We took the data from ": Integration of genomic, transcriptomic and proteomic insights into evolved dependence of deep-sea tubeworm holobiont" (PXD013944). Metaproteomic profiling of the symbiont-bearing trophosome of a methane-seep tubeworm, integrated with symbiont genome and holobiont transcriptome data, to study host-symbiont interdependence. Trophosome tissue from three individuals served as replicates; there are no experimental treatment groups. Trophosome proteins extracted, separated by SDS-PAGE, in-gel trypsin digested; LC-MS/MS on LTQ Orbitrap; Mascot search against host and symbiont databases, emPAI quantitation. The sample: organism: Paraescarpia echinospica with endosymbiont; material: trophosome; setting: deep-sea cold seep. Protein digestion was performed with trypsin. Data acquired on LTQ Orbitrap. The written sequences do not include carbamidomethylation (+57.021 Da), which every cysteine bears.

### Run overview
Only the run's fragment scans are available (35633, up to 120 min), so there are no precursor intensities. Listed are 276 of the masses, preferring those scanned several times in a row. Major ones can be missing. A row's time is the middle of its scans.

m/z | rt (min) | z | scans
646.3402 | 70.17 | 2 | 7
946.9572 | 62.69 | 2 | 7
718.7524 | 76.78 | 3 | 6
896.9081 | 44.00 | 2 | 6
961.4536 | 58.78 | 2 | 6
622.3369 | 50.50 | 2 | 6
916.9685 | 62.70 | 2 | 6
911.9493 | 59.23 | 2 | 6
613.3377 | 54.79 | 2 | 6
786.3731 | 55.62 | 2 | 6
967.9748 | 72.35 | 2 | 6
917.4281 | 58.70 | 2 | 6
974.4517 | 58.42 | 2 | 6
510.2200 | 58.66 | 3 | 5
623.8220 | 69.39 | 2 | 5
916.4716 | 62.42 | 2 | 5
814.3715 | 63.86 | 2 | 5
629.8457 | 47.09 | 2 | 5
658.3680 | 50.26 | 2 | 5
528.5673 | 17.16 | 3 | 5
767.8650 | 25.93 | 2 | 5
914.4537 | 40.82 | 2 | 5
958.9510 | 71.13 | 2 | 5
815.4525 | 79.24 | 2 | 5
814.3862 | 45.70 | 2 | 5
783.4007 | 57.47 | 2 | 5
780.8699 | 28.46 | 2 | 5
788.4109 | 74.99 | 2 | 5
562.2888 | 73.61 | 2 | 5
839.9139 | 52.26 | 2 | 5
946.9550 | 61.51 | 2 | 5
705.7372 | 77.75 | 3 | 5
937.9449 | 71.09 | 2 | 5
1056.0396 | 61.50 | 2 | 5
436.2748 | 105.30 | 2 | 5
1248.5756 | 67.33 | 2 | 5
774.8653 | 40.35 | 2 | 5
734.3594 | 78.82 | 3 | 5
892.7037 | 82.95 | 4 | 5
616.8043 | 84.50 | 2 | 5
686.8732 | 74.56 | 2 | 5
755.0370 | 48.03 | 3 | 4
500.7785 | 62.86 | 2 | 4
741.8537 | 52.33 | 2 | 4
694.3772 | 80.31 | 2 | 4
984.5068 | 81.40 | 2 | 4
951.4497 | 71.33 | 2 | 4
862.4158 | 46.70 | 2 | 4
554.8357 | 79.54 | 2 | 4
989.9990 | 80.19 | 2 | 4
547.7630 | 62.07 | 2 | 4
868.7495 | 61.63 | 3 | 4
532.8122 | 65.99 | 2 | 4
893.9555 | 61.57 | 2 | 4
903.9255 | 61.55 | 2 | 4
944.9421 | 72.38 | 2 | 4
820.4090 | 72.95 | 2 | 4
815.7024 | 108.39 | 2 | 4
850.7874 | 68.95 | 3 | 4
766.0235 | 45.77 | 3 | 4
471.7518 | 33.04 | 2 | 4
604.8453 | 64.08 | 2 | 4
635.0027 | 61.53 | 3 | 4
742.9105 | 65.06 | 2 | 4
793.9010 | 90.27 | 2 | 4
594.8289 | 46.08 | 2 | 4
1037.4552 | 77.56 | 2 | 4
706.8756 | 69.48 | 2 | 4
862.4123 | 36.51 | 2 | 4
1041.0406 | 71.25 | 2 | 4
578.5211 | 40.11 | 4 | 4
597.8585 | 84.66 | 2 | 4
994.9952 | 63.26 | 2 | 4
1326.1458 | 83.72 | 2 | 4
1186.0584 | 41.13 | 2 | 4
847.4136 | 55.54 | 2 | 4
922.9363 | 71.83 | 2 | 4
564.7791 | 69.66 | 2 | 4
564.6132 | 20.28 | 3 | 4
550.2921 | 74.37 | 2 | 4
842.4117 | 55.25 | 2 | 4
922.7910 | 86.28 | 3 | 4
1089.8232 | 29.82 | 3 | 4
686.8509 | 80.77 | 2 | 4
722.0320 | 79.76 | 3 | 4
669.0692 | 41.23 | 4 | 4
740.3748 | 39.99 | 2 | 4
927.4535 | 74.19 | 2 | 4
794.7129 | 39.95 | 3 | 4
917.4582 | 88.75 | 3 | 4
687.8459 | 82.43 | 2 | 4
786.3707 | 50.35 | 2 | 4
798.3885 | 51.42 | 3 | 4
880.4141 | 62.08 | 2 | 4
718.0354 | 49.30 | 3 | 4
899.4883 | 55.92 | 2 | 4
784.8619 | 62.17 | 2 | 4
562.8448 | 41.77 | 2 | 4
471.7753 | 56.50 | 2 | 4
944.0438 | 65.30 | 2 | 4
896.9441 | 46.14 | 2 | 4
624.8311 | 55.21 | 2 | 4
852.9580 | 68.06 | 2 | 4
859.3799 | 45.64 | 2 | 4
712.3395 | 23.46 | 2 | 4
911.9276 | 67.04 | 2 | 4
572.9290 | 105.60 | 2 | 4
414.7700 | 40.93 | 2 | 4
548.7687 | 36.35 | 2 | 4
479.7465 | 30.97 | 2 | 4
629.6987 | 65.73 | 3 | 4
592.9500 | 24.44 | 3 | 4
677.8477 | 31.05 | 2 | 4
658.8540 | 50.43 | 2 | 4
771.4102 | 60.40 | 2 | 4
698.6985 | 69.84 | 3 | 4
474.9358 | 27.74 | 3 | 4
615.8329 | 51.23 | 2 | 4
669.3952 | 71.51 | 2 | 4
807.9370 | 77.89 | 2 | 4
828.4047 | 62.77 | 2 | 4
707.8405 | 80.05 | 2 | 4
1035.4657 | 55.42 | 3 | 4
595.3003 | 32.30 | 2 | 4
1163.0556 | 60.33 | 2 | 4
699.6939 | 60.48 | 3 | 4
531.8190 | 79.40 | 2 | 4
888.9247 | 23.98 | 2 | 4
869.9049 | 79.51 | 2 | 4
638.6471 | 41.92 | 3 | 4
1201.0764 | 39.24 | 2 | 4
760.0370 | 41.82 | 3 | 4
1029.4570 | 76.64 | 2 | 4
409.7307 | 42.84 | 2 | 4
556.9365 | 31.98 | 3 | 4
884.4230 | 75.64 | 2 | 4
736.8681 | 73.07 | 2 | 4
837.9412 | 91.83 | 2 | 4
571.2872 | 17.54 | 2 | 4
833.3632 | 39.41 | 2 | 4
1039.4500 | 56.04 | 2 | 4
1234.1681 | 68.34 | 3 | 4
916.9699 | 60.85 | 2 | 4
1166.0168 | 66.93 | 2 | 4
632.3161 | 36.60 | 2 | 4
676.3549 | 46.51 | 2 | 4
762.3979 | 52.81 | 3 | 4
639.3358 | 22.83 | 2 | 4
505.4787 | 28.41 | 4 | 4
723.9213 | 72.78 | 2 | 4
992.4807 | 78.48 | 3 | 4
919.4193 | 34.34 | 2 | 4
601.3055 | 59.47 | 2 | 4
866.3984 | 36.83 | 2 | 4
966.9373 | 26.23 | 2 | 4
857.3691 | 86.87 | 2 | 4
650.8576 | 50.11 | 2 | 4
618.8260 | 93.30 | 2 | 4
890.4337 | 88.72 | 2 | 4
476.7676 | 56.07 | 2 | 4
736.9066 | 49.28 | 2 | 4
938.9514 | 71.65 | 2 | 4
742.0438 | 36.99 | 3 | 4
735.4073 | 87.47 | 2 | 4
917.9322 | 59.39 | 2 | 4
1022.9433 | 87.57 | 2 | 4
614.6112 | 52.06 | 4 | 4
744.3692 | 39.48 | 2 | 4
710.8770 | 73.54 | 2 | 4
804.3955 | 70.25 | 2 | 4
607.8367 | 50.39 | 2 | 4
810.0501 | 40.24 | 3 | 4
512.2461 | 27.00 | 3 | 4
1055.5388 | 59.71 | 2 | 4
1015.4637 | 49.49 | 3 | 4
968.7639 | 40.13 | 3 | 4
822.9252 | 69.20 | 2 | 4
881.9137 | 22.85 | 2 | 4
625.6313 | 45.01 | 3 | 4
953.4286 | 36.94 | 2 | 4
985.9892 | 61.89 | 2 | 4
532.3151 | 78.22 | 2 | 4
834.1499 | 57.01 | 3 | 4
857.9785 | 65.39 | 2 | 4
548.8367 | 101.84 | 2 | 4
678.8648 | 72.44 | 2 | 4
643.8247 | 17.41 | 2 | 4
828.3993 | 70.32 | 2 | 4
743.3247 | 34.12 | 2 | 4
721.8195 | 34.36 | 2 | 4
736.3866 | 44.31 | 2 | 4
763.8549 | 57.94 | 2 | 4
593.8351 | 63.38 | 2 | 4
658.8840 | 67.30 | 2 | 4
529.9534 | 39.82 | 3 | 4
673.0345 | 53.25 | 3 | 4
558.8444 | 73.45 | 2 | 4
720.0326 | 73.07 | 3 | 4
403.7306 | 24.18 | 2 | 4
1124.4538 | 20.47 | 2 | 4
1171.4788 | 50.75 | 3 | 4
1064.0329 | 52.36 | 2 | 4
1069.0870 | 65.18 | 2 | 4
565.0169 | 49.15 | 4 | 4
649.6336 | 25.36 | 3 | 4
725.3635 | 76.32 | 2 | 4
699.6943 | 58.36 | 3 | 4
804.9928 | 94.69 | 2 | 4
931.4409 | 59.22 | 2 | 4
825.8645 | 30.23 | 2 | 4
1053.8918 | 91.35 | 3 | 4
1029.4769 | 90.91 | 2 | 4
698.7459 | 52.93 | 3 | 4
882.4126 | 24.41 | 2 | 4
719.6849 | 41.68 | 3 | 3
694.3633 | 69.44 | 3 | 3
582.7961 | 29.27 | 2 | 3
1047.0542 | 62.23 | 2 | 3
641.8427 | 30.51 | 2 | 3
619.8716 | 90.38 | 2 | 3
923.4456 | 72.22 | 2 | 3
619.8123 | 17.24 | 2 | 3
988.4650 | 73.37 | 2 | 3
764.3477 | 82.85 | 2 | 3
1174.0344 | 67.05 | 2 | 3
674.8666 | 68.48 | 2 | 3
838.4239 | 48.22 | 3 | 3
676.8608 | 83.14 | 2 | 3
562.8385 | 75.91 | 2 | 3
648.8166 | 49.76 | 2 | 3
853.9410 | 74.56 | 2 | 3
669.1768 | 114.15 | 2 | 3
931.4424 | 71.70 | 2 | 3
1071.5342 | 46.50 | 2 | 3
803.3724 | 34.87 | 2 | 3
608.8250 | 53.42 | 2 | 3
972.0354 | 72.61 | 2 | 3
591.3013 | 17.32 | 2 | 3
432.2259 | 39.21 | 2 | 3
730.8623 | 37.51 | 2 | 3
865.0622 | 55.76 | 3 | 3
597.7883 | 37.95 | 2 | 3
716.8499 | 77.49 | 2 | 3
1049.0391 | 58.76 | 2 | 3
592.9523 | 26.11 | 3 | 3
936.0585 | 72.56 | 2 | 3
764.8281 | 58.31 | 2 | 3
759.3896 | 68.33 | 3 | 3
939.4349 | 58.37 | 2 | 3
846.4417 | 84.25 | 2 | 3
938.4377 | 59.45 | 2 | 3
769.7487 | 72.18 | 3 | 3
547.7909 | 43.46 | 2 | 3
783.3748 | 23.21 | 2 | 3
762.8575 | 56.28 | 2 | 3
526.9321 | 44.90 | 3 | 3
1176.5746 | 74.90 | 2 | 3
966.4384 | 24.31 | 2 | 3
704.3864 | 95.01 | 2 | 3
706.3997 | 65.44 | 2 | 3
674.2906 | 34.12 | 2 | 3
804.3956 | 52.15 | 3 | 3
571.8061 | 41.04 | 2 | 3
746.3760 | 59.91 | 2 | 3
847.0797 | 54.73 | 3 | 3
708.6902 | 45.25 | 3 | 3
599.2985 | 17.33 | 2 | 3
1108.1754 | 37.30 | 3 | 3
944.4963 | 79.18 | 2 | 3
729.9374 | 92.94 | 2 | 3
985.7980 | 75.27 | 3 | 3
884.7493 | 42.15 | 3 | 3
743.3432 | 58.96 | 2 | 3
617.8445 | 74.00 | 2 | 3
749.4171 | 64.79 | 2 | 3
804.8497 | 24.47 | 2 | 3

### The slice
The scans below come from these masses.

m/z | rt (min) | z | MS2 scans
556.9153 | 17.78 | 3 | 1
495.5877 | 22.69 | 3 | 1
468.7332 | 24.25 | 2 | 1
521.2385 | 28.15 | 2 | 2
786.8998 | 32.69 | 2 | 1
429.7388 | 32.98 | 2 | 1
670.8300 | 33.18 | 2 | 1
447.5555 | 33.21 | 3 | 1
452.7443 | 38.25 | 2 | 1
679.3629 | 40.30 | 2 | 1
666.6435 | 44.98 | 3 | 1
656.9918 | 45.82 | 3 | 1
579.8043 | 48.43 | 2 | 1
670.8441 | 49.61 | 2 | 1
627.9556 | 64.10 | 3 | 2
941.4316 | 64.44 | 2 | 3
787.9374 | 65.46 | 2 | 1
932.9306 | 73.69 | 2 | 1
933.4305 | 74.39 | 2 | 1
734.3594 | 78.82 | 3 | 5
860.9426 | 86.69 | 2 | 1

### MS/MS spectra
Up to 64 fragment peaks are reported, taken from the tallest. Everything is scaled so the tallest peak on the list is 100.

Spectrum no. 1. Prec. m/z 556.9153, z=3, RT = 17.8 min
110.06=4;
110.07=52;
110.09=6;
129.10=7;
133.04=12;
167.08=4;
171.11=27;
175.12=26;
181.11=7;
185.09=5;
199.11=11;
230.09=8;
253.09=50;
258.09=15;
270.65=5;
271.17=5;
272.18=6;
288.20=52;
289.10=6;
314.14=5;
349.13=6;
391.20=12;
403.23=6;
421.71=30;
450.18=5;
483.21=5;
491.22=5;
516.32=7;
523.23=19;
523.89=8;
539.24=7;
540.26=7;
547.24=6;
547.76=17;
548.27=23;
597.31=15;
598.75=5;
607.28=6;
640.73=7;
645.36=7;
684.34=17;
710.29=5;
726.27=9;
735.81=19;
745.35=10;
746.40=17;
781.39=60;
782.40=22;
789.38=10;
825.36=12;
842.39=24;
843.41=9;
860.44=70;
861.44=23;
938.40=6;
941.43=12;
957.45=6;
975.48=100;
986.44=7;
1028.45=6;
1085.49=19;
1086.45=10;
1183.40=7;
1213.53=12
Fragment matches:
  175.12 y1
  288.20 y2
  403.23 y3
  270.65 y4++
  597.31 y5
  684.34 y6
  781.39 y7
  391.20 y7++
  941.43 y8
  1028.45 y9
  1085.49 y10
  1213.53 y11
  607.28 y11++
  735.81 y13++
  523.23 y14+++
  199.11 b2
  271.17 y2-NH3
  598.75 y11-NH3++
  710.29 b7-H2O
  171.11 a2
  110.07 imm. H
  133.04 imm. C(cam)
Sequences that fit:
1) TPPCQGSCPSGHDIR, 0.99

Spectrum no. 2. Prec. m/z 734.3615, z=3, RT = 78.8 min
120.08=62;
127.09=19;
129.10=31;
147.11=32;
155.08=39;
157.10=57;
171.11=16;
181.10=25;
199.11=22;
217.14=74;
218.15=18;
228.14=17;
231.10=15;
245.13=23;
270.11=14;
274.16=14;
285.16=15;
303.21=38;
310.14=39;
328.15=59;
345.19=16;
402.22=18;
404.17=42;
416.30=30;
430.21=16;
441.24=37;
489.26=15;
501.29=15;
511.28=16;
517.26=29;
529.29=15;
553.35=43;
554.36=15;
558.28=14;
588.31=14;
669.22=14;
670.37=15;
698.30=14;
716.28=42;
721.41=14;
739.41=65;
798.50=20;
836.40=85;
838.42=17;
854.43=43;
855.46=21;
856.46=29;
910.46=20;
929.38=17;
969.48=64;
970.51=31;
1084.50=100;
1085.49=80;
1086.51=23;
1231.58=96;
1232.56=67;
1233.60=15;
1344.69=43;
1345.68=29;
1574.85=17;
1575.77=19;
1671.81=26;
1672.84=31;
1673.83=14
Fragment matches:
  147.11 y1
  303.21 y3
  416.30 y4
  553.35 y5
  739.41 y7
  854.43 y8
  969.48 y9
  1084.50 y10
  1231.58 y11
  1671.81 y15
  836.40 y15++
  157.10 b2
  228.14 b3
  285.16 b4
  529.29 b6
  721.41 y7-H2O
  511.28 b6-H2O
  838.42 b9-H2O
  129.10 a2
  127.09 internal GP-CO
  155.08 internal GP
  171.11 internal LG
  181.10 internal PT-H2O
  199.11 internal PT
  217.14 internal PF-CO
  231.10 internal TE
  245.13 internal PF
  441.24 internal PTEL
  588.31 internal PTELF
  120.08 imm. F
Sequences that fit:
1) VGAGPFPTELFDDDGEHLGVK selected as M+1, 0.99

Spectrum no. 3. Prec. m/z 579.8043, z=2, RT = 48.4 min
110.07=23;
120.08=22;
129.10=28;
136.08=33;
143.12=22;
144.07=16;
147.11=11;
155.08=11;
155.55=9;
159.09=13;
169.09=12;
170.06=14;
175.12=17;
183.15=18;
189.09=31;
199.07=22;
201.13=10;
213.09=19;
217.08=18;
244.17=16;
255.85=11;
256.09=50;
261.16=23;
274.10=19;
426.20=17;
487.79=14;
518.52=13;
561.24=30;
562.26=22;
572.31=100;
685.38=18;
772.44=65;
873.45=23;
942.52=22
Fragment matches:
  147.11 y1
  261.16 y2
  572.31 y5
  685.38 y6
  772.44 y7
  942.52 y9
  217.08 b2
  274.10 b3
  129.10 y1-H2O
  199.07 b2-H2O
  256.09 b3-H2O
  189.09 a2
  426.20 internal PDVN
Sequences that fit:
1) DTGISLPDVNK, 0.90

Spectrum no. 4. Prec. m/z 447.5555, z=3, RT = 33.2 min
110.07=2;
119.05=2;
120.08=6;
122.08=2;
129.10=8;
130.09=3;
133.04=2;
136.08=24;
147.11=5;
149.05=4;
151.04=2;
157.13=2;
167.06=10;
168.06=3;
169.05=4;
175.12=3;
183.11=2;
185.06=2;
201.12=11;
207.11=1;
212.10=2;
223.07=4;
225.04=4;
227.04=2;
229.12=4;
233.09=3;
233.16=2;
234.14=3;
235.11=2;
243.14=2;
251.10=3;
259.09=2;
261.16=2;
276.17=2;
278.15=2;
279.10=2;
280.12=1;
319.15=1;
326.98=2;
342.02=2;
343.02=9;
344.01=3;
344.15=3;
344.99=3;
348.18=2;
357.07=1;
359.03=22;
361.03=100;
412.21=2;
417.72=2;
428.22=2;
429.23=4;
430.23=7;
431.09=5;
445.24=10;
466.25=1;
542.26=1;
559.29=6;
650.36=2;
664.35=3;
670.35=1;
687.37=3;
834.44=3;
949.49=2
Fragment matches:
  147.11 y1
  234.14 y2
  348.18 y3
  445.24 y4
  559.29 y5
  687.37 y6
  834.44 y7
  417.72 y7++
  949.49 y8
  279.10 b2
  129.10 y1-H2O
  130.09 y1-NH3
  428.22 y4-NH3
  542.26 y5-NH3
  670.35 y6-NH3
  251.10 a2
  120.08 imm. F
  136.08 imm. Y
Sequences that fit:
1) YDLDFKNPNSK, 0.99

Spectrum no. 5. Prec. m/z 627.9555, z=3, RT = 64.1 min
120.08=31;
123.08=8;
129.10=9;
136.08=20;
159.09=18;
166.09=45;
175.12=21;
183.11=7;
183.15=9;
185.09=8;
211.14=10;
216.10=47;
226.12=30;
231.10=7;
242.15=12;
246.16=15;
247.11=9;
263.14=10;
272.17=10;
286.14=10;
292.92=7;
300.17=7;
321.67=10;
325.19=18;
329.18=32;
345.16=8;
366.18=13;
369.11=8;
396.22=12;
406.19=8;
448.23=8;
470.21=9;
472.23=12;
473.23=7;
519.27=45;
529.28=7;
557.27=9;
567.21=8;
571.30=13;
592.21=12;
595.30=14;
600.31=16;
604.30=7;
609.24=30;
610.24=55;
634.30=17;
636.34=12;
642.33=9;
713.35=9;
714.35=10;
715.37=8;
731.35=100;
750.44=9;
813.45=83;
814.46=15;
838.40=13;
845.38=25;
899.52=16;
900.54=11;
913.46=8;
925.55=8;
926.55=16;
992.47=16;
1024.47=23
Fragment matches:
  175.12 y1
  448.23 y3
  519.27 y4
  634.30 y5
  731.35 y6
  366.18 y6++
  845.38 y7
  992.47 y8
  247.11 b2
  571.30 b5
  642.33 b6
  713.35 y6-H2O
  183.11 b2-CH4SO
  325.19 internal PQV
  345.16 internal AWS
  396.22 internal PQVA
  120.08 imm. F
  159.09 imm. W
  714.35 y6-H2O iso1
Sequences that fit:
1) VM(ox)PQVASCFNPDAWSR selected as M+1, 0.99

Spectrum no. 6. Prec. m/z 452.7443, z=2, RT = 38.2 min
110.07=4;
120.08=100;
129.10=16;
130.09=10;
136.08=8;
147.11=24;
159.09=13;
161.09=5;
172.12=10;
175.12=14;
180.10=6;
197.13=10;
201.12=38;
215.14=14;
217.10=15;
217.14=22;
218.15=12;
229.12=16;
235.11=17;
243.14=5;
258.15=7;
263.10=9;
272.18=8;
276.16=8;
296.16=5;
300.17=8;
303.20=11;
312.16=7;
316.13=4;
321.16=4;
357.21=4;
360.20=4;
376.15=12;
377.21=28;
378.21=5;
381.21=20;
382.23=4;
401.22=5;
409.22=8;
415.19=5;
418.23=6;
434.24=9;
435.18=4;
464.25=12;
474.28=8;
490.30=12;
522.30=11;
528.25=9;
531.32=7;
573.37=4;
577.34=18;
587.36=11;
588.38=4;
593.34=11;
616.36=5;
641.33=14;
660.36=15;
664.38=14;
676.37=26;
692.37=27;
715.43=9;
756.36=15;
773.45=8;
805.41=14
Fragment matches:
  147.11 y1
  276.16 y2
  377.21 y3
  490.30 y4
  676.37 y5
  805.41 y6
  229.12 b2
  415.19 b3
  129.10 y1-H2O
  130.09 y1-NH3
  258.15 y2-H2O
  201.12 a2
  401.22 internal WLT
  159.09 imm. W
Sequences that fit:
1) VEWLTEK, 0.99

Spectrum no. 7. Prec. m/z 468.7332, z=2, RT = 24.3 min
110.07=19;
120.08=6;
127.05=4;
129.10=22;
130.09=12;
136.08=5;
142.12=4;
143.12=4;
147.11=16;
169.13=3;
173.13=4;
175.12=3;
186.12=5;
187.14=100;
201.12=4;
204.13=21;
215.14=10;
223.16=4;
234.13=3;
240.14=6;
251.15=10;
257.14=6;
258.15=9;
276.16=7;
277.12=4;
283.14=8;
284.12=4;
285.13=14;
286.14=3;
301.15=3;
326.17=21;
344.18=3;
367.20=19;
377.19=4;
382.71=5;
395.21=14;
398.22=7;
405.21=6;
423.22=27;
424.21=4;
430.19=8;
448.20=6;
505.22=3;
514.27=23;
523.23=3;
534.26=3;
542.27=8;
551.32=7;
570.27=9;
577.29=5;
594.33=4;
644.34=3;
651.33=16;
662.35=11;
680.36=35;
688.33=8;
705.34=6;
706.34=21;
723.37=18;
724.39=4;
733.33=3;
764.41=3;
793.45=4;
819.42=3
Fragment matches:
  147.11 y1
  204.13 y2
  367.20 y3
  514.27 y4
  651.33 y5
  326.17 y5++
  764.41 y6
  382.71 y6++
  286.14 b3
  570.27 b5
  733.33 b6
  129.10 y1-H2O
  130.09 y1-NH3
  186.12 y2-H2O
  258.15 a3
  398.22 internal LHF
  505.22 internal HFYG
  110.07 imm. H
  120.08 imm. F
  136.08 imm. Y
Sequences that fit:
1) GDLHFYGK, 0.99

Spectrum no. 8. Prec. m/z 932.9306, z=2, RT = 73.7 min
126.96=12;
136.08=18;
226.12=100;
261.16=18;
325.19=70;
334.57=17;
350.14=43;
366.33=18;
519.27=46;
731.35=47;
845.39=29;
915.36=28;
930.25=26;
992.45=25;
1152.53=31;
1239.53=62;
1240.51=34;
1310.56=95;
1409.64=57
Fragment matches:
  519.27 y4
  731.35 y6
  845.39 y7
  992.45 y8
  1239.53 y10
  1310.56 y11
  1409.64 y12
  226.12 internal PQ
  325.19 internal PQV
Sequences that fit:
1) VMPQVASCFNPDAWSR, 0.90

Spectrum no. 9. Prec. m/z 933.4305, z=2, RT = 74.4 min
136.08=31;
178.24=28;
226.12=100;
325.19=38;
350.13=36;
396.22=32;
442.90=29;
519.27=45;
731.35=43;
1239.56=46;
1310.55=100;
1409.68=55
Fragment matches:
  519.27 y4
  731.35 y6
  1310.55 y11
  396.22 internal PQVA
Sequences that fit:
1) VMPQVASCFNPDAWSR selected as M+1, 0.60
2) something else, 0.40

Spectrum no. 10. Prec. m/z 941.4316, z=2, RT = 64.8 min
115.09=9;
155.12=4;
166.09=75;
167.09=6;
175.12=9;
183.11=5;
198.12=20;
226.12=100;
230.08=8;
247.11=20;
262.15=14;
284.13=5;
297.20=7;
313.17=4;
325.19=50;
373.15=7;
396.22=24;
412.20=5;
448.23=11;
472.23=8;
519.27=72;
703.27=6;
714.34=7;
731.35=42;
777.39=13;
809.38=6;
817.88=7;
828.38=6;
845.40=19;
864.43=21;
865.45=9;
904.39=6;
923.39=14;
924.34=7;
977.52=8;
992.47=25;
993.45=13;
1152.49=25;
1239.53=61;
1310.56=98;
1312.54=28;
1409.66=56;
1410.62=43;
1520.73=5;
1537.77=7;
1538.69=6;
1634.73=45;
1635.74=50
Fragment matches:
  175.12 y1
  262.15 y2
  448.23 y3
  519.27 y4
  731.35 y6
  845.40 y7
  992.47 y8
  1152.49 y9
  1239.53 y10
  1310.56 y11
  1634.73 y14
  817.88 y14++
  247.11 b2
  828.38 y7-NH3
  183.11 b2-CH4SO
  198.12 internal PQ-CO
  226.12 internal PQ
  325.19 internal PQV
  373.15 internal M(ox)PQ
  396.22 internal PQVA
  1635.74 y14 iso1
Sequences that fit:
1) VM(ox)PQVASCFNPDAWSR selected as M+1, 0.99

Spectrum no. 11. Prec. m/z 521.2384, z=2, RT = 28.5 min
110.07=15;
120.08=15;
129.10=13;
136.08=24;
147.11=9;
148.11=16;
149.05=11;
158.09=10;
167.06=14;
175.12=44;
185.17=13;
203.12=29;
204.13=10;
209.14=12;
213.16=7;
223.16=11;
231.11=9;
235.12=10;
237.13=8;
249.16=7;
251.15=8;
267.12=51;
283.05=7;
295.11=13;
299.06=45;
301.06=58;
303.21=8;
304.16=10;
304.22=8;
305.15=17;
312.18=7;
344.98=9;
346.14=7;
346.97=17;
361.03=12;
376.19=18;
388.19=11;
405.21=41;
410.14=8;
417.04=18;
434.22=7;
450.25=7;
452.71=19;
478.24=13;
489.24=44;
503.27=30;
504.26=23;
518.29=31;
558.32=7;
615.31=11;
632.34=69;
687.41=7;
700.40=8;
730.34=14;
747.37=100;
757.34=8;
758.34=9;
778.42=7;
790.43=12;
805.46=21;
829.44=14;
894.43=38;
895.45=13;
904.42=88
Fragment matches:
  175.12 y1
  304.16 y2
  405.21 y3
  518.29 y4
  632.34 y5
  747.37 y6
  894.43 y7
  295.11 b2
  410.14 b3
  158.09 y1-NH3
  388.19 y3-NH3
  615.31 y5-NH3
  730.34 y6-NH3
  346.14 b3-CH4SO
  267.12 a2
  489.24 p-CH4SO++
  120.08 imm. F
Sequences that fit:
1) M(ox)FDNLTER, 0.99

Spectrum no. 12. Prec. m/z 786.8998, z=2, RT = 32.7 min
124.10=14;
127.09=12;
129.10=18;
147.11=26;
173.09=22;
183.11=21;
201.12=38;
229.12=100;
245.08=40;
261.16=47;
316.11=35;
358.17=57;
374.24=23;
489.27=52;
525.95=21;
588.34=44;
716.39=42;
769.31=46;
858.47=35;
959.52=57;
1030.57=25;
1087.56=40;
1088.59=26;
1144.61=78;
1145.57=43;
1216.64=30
Fragment matches:
  147.11 y1
  261.16 y2
  374.24 y3
  489.27 y4
  588.34 y5
  716.39 y6
  858.47 y8
  959.52 y9
  1030.57 y10
  1087.56 y11
  1144.61 y12
  229.12 b2
  358.17 b3
  129.10 y1-H2O
  201.12 a2
  173.09 internal AT
  245.08 internal DE
  316.11 internal DEA
Sequences that fit:
1) LDEAGGATAAQVDINK, 0.99

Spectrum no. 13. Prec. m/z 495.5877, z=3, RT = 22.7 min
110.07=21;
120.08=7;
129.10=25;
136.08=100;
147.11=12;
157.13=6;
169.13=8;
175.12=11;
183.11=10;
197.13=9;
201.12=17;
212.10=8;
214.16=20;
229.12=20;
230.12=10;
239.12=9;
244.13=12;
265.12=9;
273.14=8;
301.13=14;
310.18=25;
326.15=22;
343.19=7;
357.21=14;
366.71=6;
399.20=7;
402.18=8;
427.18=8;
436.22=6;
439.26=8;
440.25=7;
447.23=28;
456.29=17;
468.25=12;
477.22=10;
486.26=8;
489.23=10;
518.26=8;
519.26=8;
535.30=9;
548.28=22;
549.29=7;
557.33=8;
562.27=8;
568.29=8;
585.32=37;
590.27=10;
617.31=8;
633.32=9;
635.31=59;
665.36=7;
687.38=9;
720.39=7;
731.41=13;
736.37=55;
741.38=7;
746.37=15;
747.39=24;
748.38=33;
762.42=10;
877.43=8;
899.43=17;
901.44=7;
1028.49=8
Fragment matches:
  147.11 y1
  310.18 y2
  447.23 y3
  548.28 y4
  635.31 y5
  736.37 y6
  899.43 y7
  1028.49 y8
  244.13 b2
  357.21 b3
  456.29 b4
  585.32 b5
  748.38 b6
  519.26 b9++
  129.10 y1-H2O
  617.31 y5-H2O
  439.26 b4-NH3
  568.29 b5-NH3
  557.33 a5
  720.39 a6
  201.12 internal DL-CO
  229.12 internal DL
  239.12 internal TH
  265.12 internal YT
  273.14 internal HY-CO
  301.13 internal HY
  326.15 internal STH
  402.18 internal THY
  110.07 imm. H
  136.08 imm. Y
Sequences that fit:
1) KDLVEYTSTHYK selected as M+1, 0.99

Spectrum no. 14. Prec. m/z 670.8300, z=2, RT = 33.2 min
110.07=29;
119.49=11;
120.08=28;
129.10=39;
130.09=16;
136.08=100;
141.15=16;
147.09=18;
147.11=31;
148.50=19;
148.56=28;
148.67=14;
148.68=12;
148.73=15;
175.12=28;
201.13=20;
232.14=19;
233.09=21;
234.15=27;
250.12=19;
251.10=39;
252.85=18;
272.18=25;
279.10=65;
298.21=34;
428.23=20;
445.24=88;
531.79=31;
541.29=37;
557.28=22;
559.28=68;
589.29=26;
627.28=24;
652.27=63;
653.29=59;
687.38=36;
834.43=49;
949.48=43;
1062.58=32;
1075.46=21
Same neutral mass as scan 4, at another charge and at about the same time. The peaks in common include scan 4's b2, y1, y2, y4, y5, y6, y7 and y8.
Fragment matches:
  147.11 y1
  234.15 y2
  445.24 y4
  559.28 y5
  687.38 y6
  834.43 y7
  949.48 y8
  1062.58 y9
  589.29 y10++
  279.10 b2
  129.10 y1-H2O
  130.09 y1-NH3
  251.10 a2
  120.08 imm. F
  136.08 imm. Y
Sequences that fit:
1) YDLDFKNPNSK, 0.99

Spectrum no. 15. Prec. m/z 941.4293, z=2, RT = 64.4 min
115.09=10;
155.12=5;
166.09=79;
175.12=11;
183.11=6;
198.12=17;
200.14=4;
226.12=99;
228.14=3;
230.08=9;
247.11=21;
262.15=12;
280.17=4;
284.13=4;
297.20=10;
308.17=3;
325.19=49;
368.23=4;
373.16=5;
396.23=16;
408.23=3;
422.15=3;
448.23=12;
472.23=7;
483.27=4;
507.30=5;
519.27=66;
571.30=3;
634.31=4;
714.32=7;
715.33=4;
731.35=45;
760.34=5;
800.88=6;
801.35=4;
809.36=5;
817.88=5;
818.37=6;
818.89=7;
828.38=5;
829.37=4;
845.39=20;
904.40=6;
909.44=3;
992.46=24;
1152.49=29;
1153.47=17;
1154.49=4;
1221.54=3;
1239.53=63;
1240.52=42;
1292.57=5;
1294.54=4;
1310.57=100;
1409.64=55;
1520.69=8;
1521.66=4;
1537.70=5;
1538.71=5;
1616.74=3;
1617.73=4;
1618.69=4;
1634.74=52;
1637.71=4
Fragment matches:
  175.12 y1
  262.15 y2
  448.23 y3
  519.27 y4
  634.31 y5
  731.35 y6
  845.39 y7
  992.46 y8
  1152.49 y9
  1239.53 y10
  1310.57 y11
  1409.64 y12
  1537.70 y13
  1634.74 y14
  817.88 y14++
  247.11 b2
  472.23 b4
  571.30 b5
  714.32 y6-NH3
  828.38 y7-NH3
  1292.57 y11-H2O
  1520.69 y13-NH3
  760.34 y13-H2O++
  1616.74 y14-H2O
  1617.73 y14-NH3
  809.36 y14-NH3++
  183.11 b2-CH4SO
  280.17 b3-CH4SO
  507.30 b5-CH4SO
  198.12 internal PQ-CO
  226.12 internal PQ
  228.14 internal QV
  284.13 internal PDA
  325.19 internal PQV
  373.16 internal M(ox)PQ
  396.23 internal PQVA
  422.15 internal CFN
  1538.71 y13 iso1
Sequences that fit:
1) VM(ox)PQVASCFNPDAWSR selected as M+1, 0.99

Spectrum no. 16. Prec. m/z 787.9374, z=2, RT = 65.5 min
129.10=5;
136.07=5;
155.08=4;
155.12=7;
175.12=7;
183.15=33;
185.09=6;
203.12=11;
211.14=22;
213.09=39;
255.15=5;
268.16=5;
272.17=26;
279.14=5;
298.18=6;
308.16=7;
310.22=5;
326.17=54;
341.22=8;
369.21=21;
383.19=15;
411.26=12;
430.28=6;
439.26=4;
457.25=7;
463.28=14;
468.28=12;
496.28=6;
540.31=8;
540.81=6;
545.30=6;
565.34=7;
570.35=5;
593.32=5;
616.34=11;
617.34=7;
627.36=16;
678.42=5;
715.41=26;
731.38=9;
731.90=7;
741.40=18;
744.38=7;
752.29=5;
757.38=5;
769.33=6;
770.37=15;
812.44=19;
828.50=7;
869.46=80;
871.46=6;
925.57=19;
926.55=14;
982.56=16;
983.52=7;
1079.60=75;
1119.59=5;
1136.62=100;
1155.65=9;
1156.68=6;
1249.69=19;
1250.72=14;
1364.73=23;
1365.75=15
Fragment matches:
  175.12 y1
  272.17 y2
  457.25 y4
  570.35 y5
  627.36 y6
  741.40 y7
  812.44 y8
  869.46 y9
  982.56 y10
  1079.60 y11
  540.31 y11++
  1136.62 y12
  1249.69 y13
  1364.73 y14
  731.38 y15++
  211.14 b2
  326.17 b3
  439.26 b4
  496.28 b5
  593.32 b6
  255.15 y2-NH3
  1119.59 y12-NH3
  308.16 b3-H2O
  183.15 a2
  298.18 a3
  411.26 a4
  468.28 a5
  565.34 a6
  155.08 internal GP
  185.09 internal PD-CO
  213.09 internal PD
  268.16 internal LGP
  383.19 internal PDLG
Sequences that fit:
1) LPDLGPIGANGLANPR, 0.99

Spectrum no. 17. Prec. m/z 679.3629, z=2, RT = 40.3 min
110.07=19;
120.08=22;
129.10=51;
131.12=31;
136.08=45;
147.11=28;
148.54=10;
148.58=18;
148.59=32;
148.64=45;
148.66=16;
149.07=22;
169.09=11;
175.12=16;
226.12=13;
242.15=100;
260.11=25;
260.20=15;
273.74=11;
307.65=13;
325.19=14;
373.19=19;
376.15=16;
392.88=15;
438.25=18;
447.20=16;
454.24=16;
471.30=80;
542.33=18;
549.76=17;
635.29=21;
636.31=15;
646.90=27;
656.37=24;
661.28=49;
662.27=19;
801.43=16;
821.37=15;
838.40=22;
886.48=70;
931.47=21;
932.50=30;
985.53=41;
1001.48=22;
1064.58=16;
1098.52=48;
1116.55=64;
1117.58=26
Fragment matches:
  147.11 y1
  260.20 y2
  471.30 y4
  542.33 y5
  656.37 y6
  886.48 y8
  985.53 y9
  242.15 b2
  373.19 b3
  1098.52 b10
  129.10 y1-H2O
  454.24 b4-H2O
  325.19 internal PNL
Sequences that fit:
1) LQMVTENAPNLK, 0.99

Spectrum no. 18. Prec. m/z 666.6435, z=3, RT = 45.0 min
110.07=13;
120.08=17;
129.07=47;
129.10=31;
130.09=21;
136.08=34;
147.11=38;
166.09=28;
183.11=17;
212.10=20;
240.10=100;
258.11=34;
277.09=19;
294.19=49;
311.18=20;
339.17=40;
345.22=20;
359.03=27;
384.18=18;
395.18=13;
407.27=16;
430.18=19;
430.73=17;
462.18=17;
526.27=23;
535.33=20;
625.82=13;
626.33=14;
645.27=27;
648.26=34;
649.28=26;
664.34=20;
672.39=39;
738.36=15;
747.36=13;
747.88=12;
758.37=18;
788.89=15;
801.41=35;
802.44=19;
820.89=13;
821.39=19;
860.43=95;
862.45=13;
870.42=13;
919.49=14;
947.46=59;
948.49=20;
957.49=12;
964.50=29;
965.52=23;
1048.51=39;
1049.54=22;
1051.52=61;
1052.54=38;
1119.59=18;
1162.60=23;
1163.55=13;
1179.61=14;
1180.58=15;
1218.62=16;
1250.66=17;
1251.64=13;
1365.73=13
Fragment matches:
  147.11 y1
  294.19 y2
  407.27 y3
  535.33 y4
  672.39 y5
  801.41 y6
  964.50 y7
  1051.52 y8
  526.27 y8++
  1179.61 y9
  625.82 y10++
  747.36 y12++
  820.89 y13++
  870.42 y14++
  258.11 b2
  129.10 y1-H2O
  130.09 y1-NH3
  947.46 y7-NH3
  738.36 y12-H2O++
  240.10 b2-H2O
  339.17 b3-H2O
  277.09 internal M(ox)E
  430.18 internal YEH
  110.07 imm. H
  120.08 imm. F
  136.08 imm. Y
  821.39 y13++ iso1
Sequences that fit:
1) EQVM(ox)ENAQSYEHQIFK selected as M+1, 0.99

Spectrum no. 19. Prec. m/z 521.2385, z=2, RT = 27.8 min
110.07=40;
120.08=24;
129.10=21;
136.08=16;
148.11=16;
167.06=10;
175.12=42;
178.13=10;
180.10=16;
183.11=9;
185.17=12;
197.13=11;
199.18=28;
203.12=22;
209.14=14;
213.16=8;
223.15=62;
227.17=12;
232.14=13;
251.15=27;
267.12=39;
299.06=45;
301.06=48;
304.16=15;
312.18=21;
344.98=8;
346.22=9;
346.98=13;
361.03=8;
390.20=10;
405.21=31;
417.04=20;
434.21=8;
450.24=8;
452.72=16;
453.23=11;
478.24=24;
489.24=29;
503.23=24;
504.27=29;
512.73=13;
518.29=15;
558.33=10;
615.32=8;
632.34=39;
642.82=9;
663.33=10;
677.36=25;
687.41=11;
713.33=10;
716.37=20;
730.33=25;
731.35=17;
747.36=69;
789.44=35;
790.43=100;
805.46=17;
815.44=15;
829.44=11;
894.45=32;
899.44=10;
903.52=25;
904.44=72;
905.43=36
Same precursor as scan 11. Recurring here: scan 11's y1, y2, y3, y4, y5, y6 and y7.
Fragment matches:
  175.12 y1
  304.16 y2
  405.21 y3
  518.29 y4
  632.34 y5
  747.36 y6
  894.45 y7
  615.32 y5-NH3
  730.33 y6-NH3
  267.12 a2
  489.24 p-CH4SO++
  120.08 imm. F
Sequences that fit:
1) M(ox)FDNLTER, 0.99

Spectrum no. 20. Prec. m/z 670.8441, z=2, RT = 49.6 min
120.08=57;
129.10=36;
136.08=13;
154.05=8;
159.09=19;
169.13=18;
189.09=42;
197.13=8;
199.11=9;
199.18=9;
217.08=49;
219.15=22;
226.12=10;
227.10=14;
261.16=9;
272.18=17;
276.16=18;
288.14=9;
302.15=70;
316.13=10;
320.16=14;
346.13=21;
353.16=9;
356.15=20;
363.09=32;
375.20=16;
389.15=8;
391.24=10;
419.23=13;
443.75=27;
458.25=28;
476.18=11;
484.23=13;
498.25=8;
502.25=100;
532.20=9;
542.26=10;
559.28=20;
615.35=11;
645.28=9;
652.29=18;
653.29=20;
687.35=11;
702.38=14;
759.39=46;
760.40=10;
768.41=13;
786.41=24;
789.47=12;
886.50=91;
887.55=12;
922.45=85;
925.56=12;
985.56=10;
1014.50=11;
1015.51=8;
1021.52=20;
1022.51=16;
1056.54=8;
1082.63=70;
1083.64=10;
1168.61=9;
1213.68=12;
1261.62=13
Fragment matches:
  276.16 y2
  502.25 y4
  702.38 y6
  759.39 y7
  922.45 y8
  1021.52 y9
  320.16 b3
  419.23 b4
  129.10 y1-H2O
  302.15 b3-H2O
  391.24 a4
  356.15 internal PEE
  120.08 imm. F
  136.08 imm. Y
Sequences that fit:
1) ATFVYGSLPEEK, 0.99

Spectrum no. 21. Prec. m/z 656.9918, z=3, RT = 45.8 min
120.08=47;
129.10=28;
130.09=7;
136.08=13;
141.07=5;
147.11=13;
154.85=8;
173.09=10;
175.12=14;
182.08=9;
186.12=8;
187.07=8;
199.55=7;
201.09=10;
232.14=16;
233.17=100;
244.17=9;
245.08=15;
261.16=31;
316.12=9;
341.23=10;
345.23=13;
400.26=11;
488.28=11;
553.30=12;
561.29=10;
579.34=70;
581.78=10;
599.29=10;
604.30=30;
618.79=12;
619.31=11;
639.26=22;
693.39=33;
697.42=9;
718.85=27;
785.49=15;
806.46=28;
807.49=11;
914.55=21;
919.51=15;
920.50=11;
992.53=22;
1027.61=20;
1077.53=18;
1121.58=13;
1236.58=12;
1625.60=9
Fragment matches: none
Sequences that fit: unidentified

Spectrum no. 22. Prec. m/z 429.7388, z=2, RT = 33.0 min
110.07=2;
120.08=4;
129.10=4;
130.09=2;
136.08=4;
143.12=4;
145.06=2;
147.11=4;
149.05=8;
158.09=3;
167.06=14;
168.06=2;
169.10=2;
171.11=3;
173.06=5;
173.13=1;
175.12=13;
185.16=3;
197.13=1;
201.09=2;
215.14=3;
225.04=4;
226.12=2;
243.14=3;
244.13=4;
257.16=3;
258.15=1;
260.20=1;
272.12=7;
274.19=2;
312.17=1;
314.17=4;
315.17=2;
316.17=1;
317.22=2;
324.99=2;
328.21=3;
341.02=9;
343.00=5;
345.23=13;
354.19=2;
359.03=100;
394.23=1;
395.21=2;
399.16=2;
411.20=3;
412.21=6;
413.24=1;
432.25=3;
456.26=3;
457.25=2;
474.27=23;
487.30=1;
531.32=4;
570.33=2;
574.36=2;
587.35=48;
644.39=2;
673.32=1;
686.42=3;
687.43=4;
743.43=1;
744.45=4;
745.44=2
Fragment matches:
  175.12 y1
  274.19 y2
  345.23 y3
  474.27 y4
  587.35 y5
  686.42 y6
  173.06 b2
  272.12 b3
  158.09 y1-NH3
  257.16 y2-NH3
  456.26 y4-H2O
  145.06 a2
  244.13 a3
  314.17 internal LEA
  413.24 internal VLEA
Sequences that fit:
1) DGVLEAVR, 0.99

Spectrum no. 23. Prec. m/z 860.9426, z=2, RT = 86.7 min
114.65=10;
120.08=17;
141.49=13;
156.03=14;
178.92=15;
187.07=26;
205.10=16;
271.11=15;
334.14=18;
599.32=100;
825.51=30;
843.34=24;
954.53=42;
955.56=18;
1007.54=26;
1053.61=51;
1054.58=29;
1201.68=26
Fragment matches:
  599.32 y5
  825.51 y7
  954.53 y8
  1053.61 y9
  187.07 b2
  334.14 b3
  205.10 internal FG
  120.08 imm. F
Sequences that fit:
1) GEFGEFVELLPAQQR selected as M+1, 0.90

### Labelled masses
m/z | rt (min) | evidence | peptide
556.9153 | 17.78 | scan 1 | TPPCQGSCPSGHDIR
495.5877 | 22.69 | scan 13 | KDLVEYTSTHYK selected as M+1
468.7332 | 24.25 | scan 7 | GDLHFYGK
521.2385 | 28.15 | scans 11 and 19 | M(ox)FDNLTER
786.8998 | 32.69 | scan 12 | LDEAGGATAAQVDINK
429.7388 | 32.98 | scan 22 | DGVLEAVR
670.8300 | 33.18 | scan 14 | YDLDFKNPNSK
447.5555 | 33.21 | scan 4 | YDLDFKNPNSK
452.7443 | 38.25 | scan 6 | VEWLTEK
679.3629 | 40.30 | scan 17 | LQMVTENAPNLK
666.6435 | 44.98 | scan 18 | EQVM(ox)ENAQSYEHQIFK selected as M+1
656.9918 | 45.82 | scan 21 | not assigned
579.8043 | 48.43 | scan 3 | DTGISLPDVNK
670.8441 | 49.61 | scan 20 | ATFVYGSLPEEK
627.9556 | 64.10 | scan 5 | VM(ox)PQVASCFNPDAWSR selected as M+1
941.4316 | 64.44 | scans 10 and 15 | VM(ox)PQVASCFNPDAWSR selected as M+1
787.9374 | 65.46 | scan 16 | LPDLGPIGANGLANPR
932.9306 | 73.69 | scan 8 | VMPQVASCFNPDAWSR
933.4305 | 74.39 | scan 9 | VMPQVASCFNPDAWSR selected as M+1 (uncertain)
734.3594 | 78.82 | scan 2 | VGAGPFPTELFDDDGEHLGVK selected as M+1
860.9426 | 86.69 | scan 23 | GEFGEFVELLPAQQR selected as M+1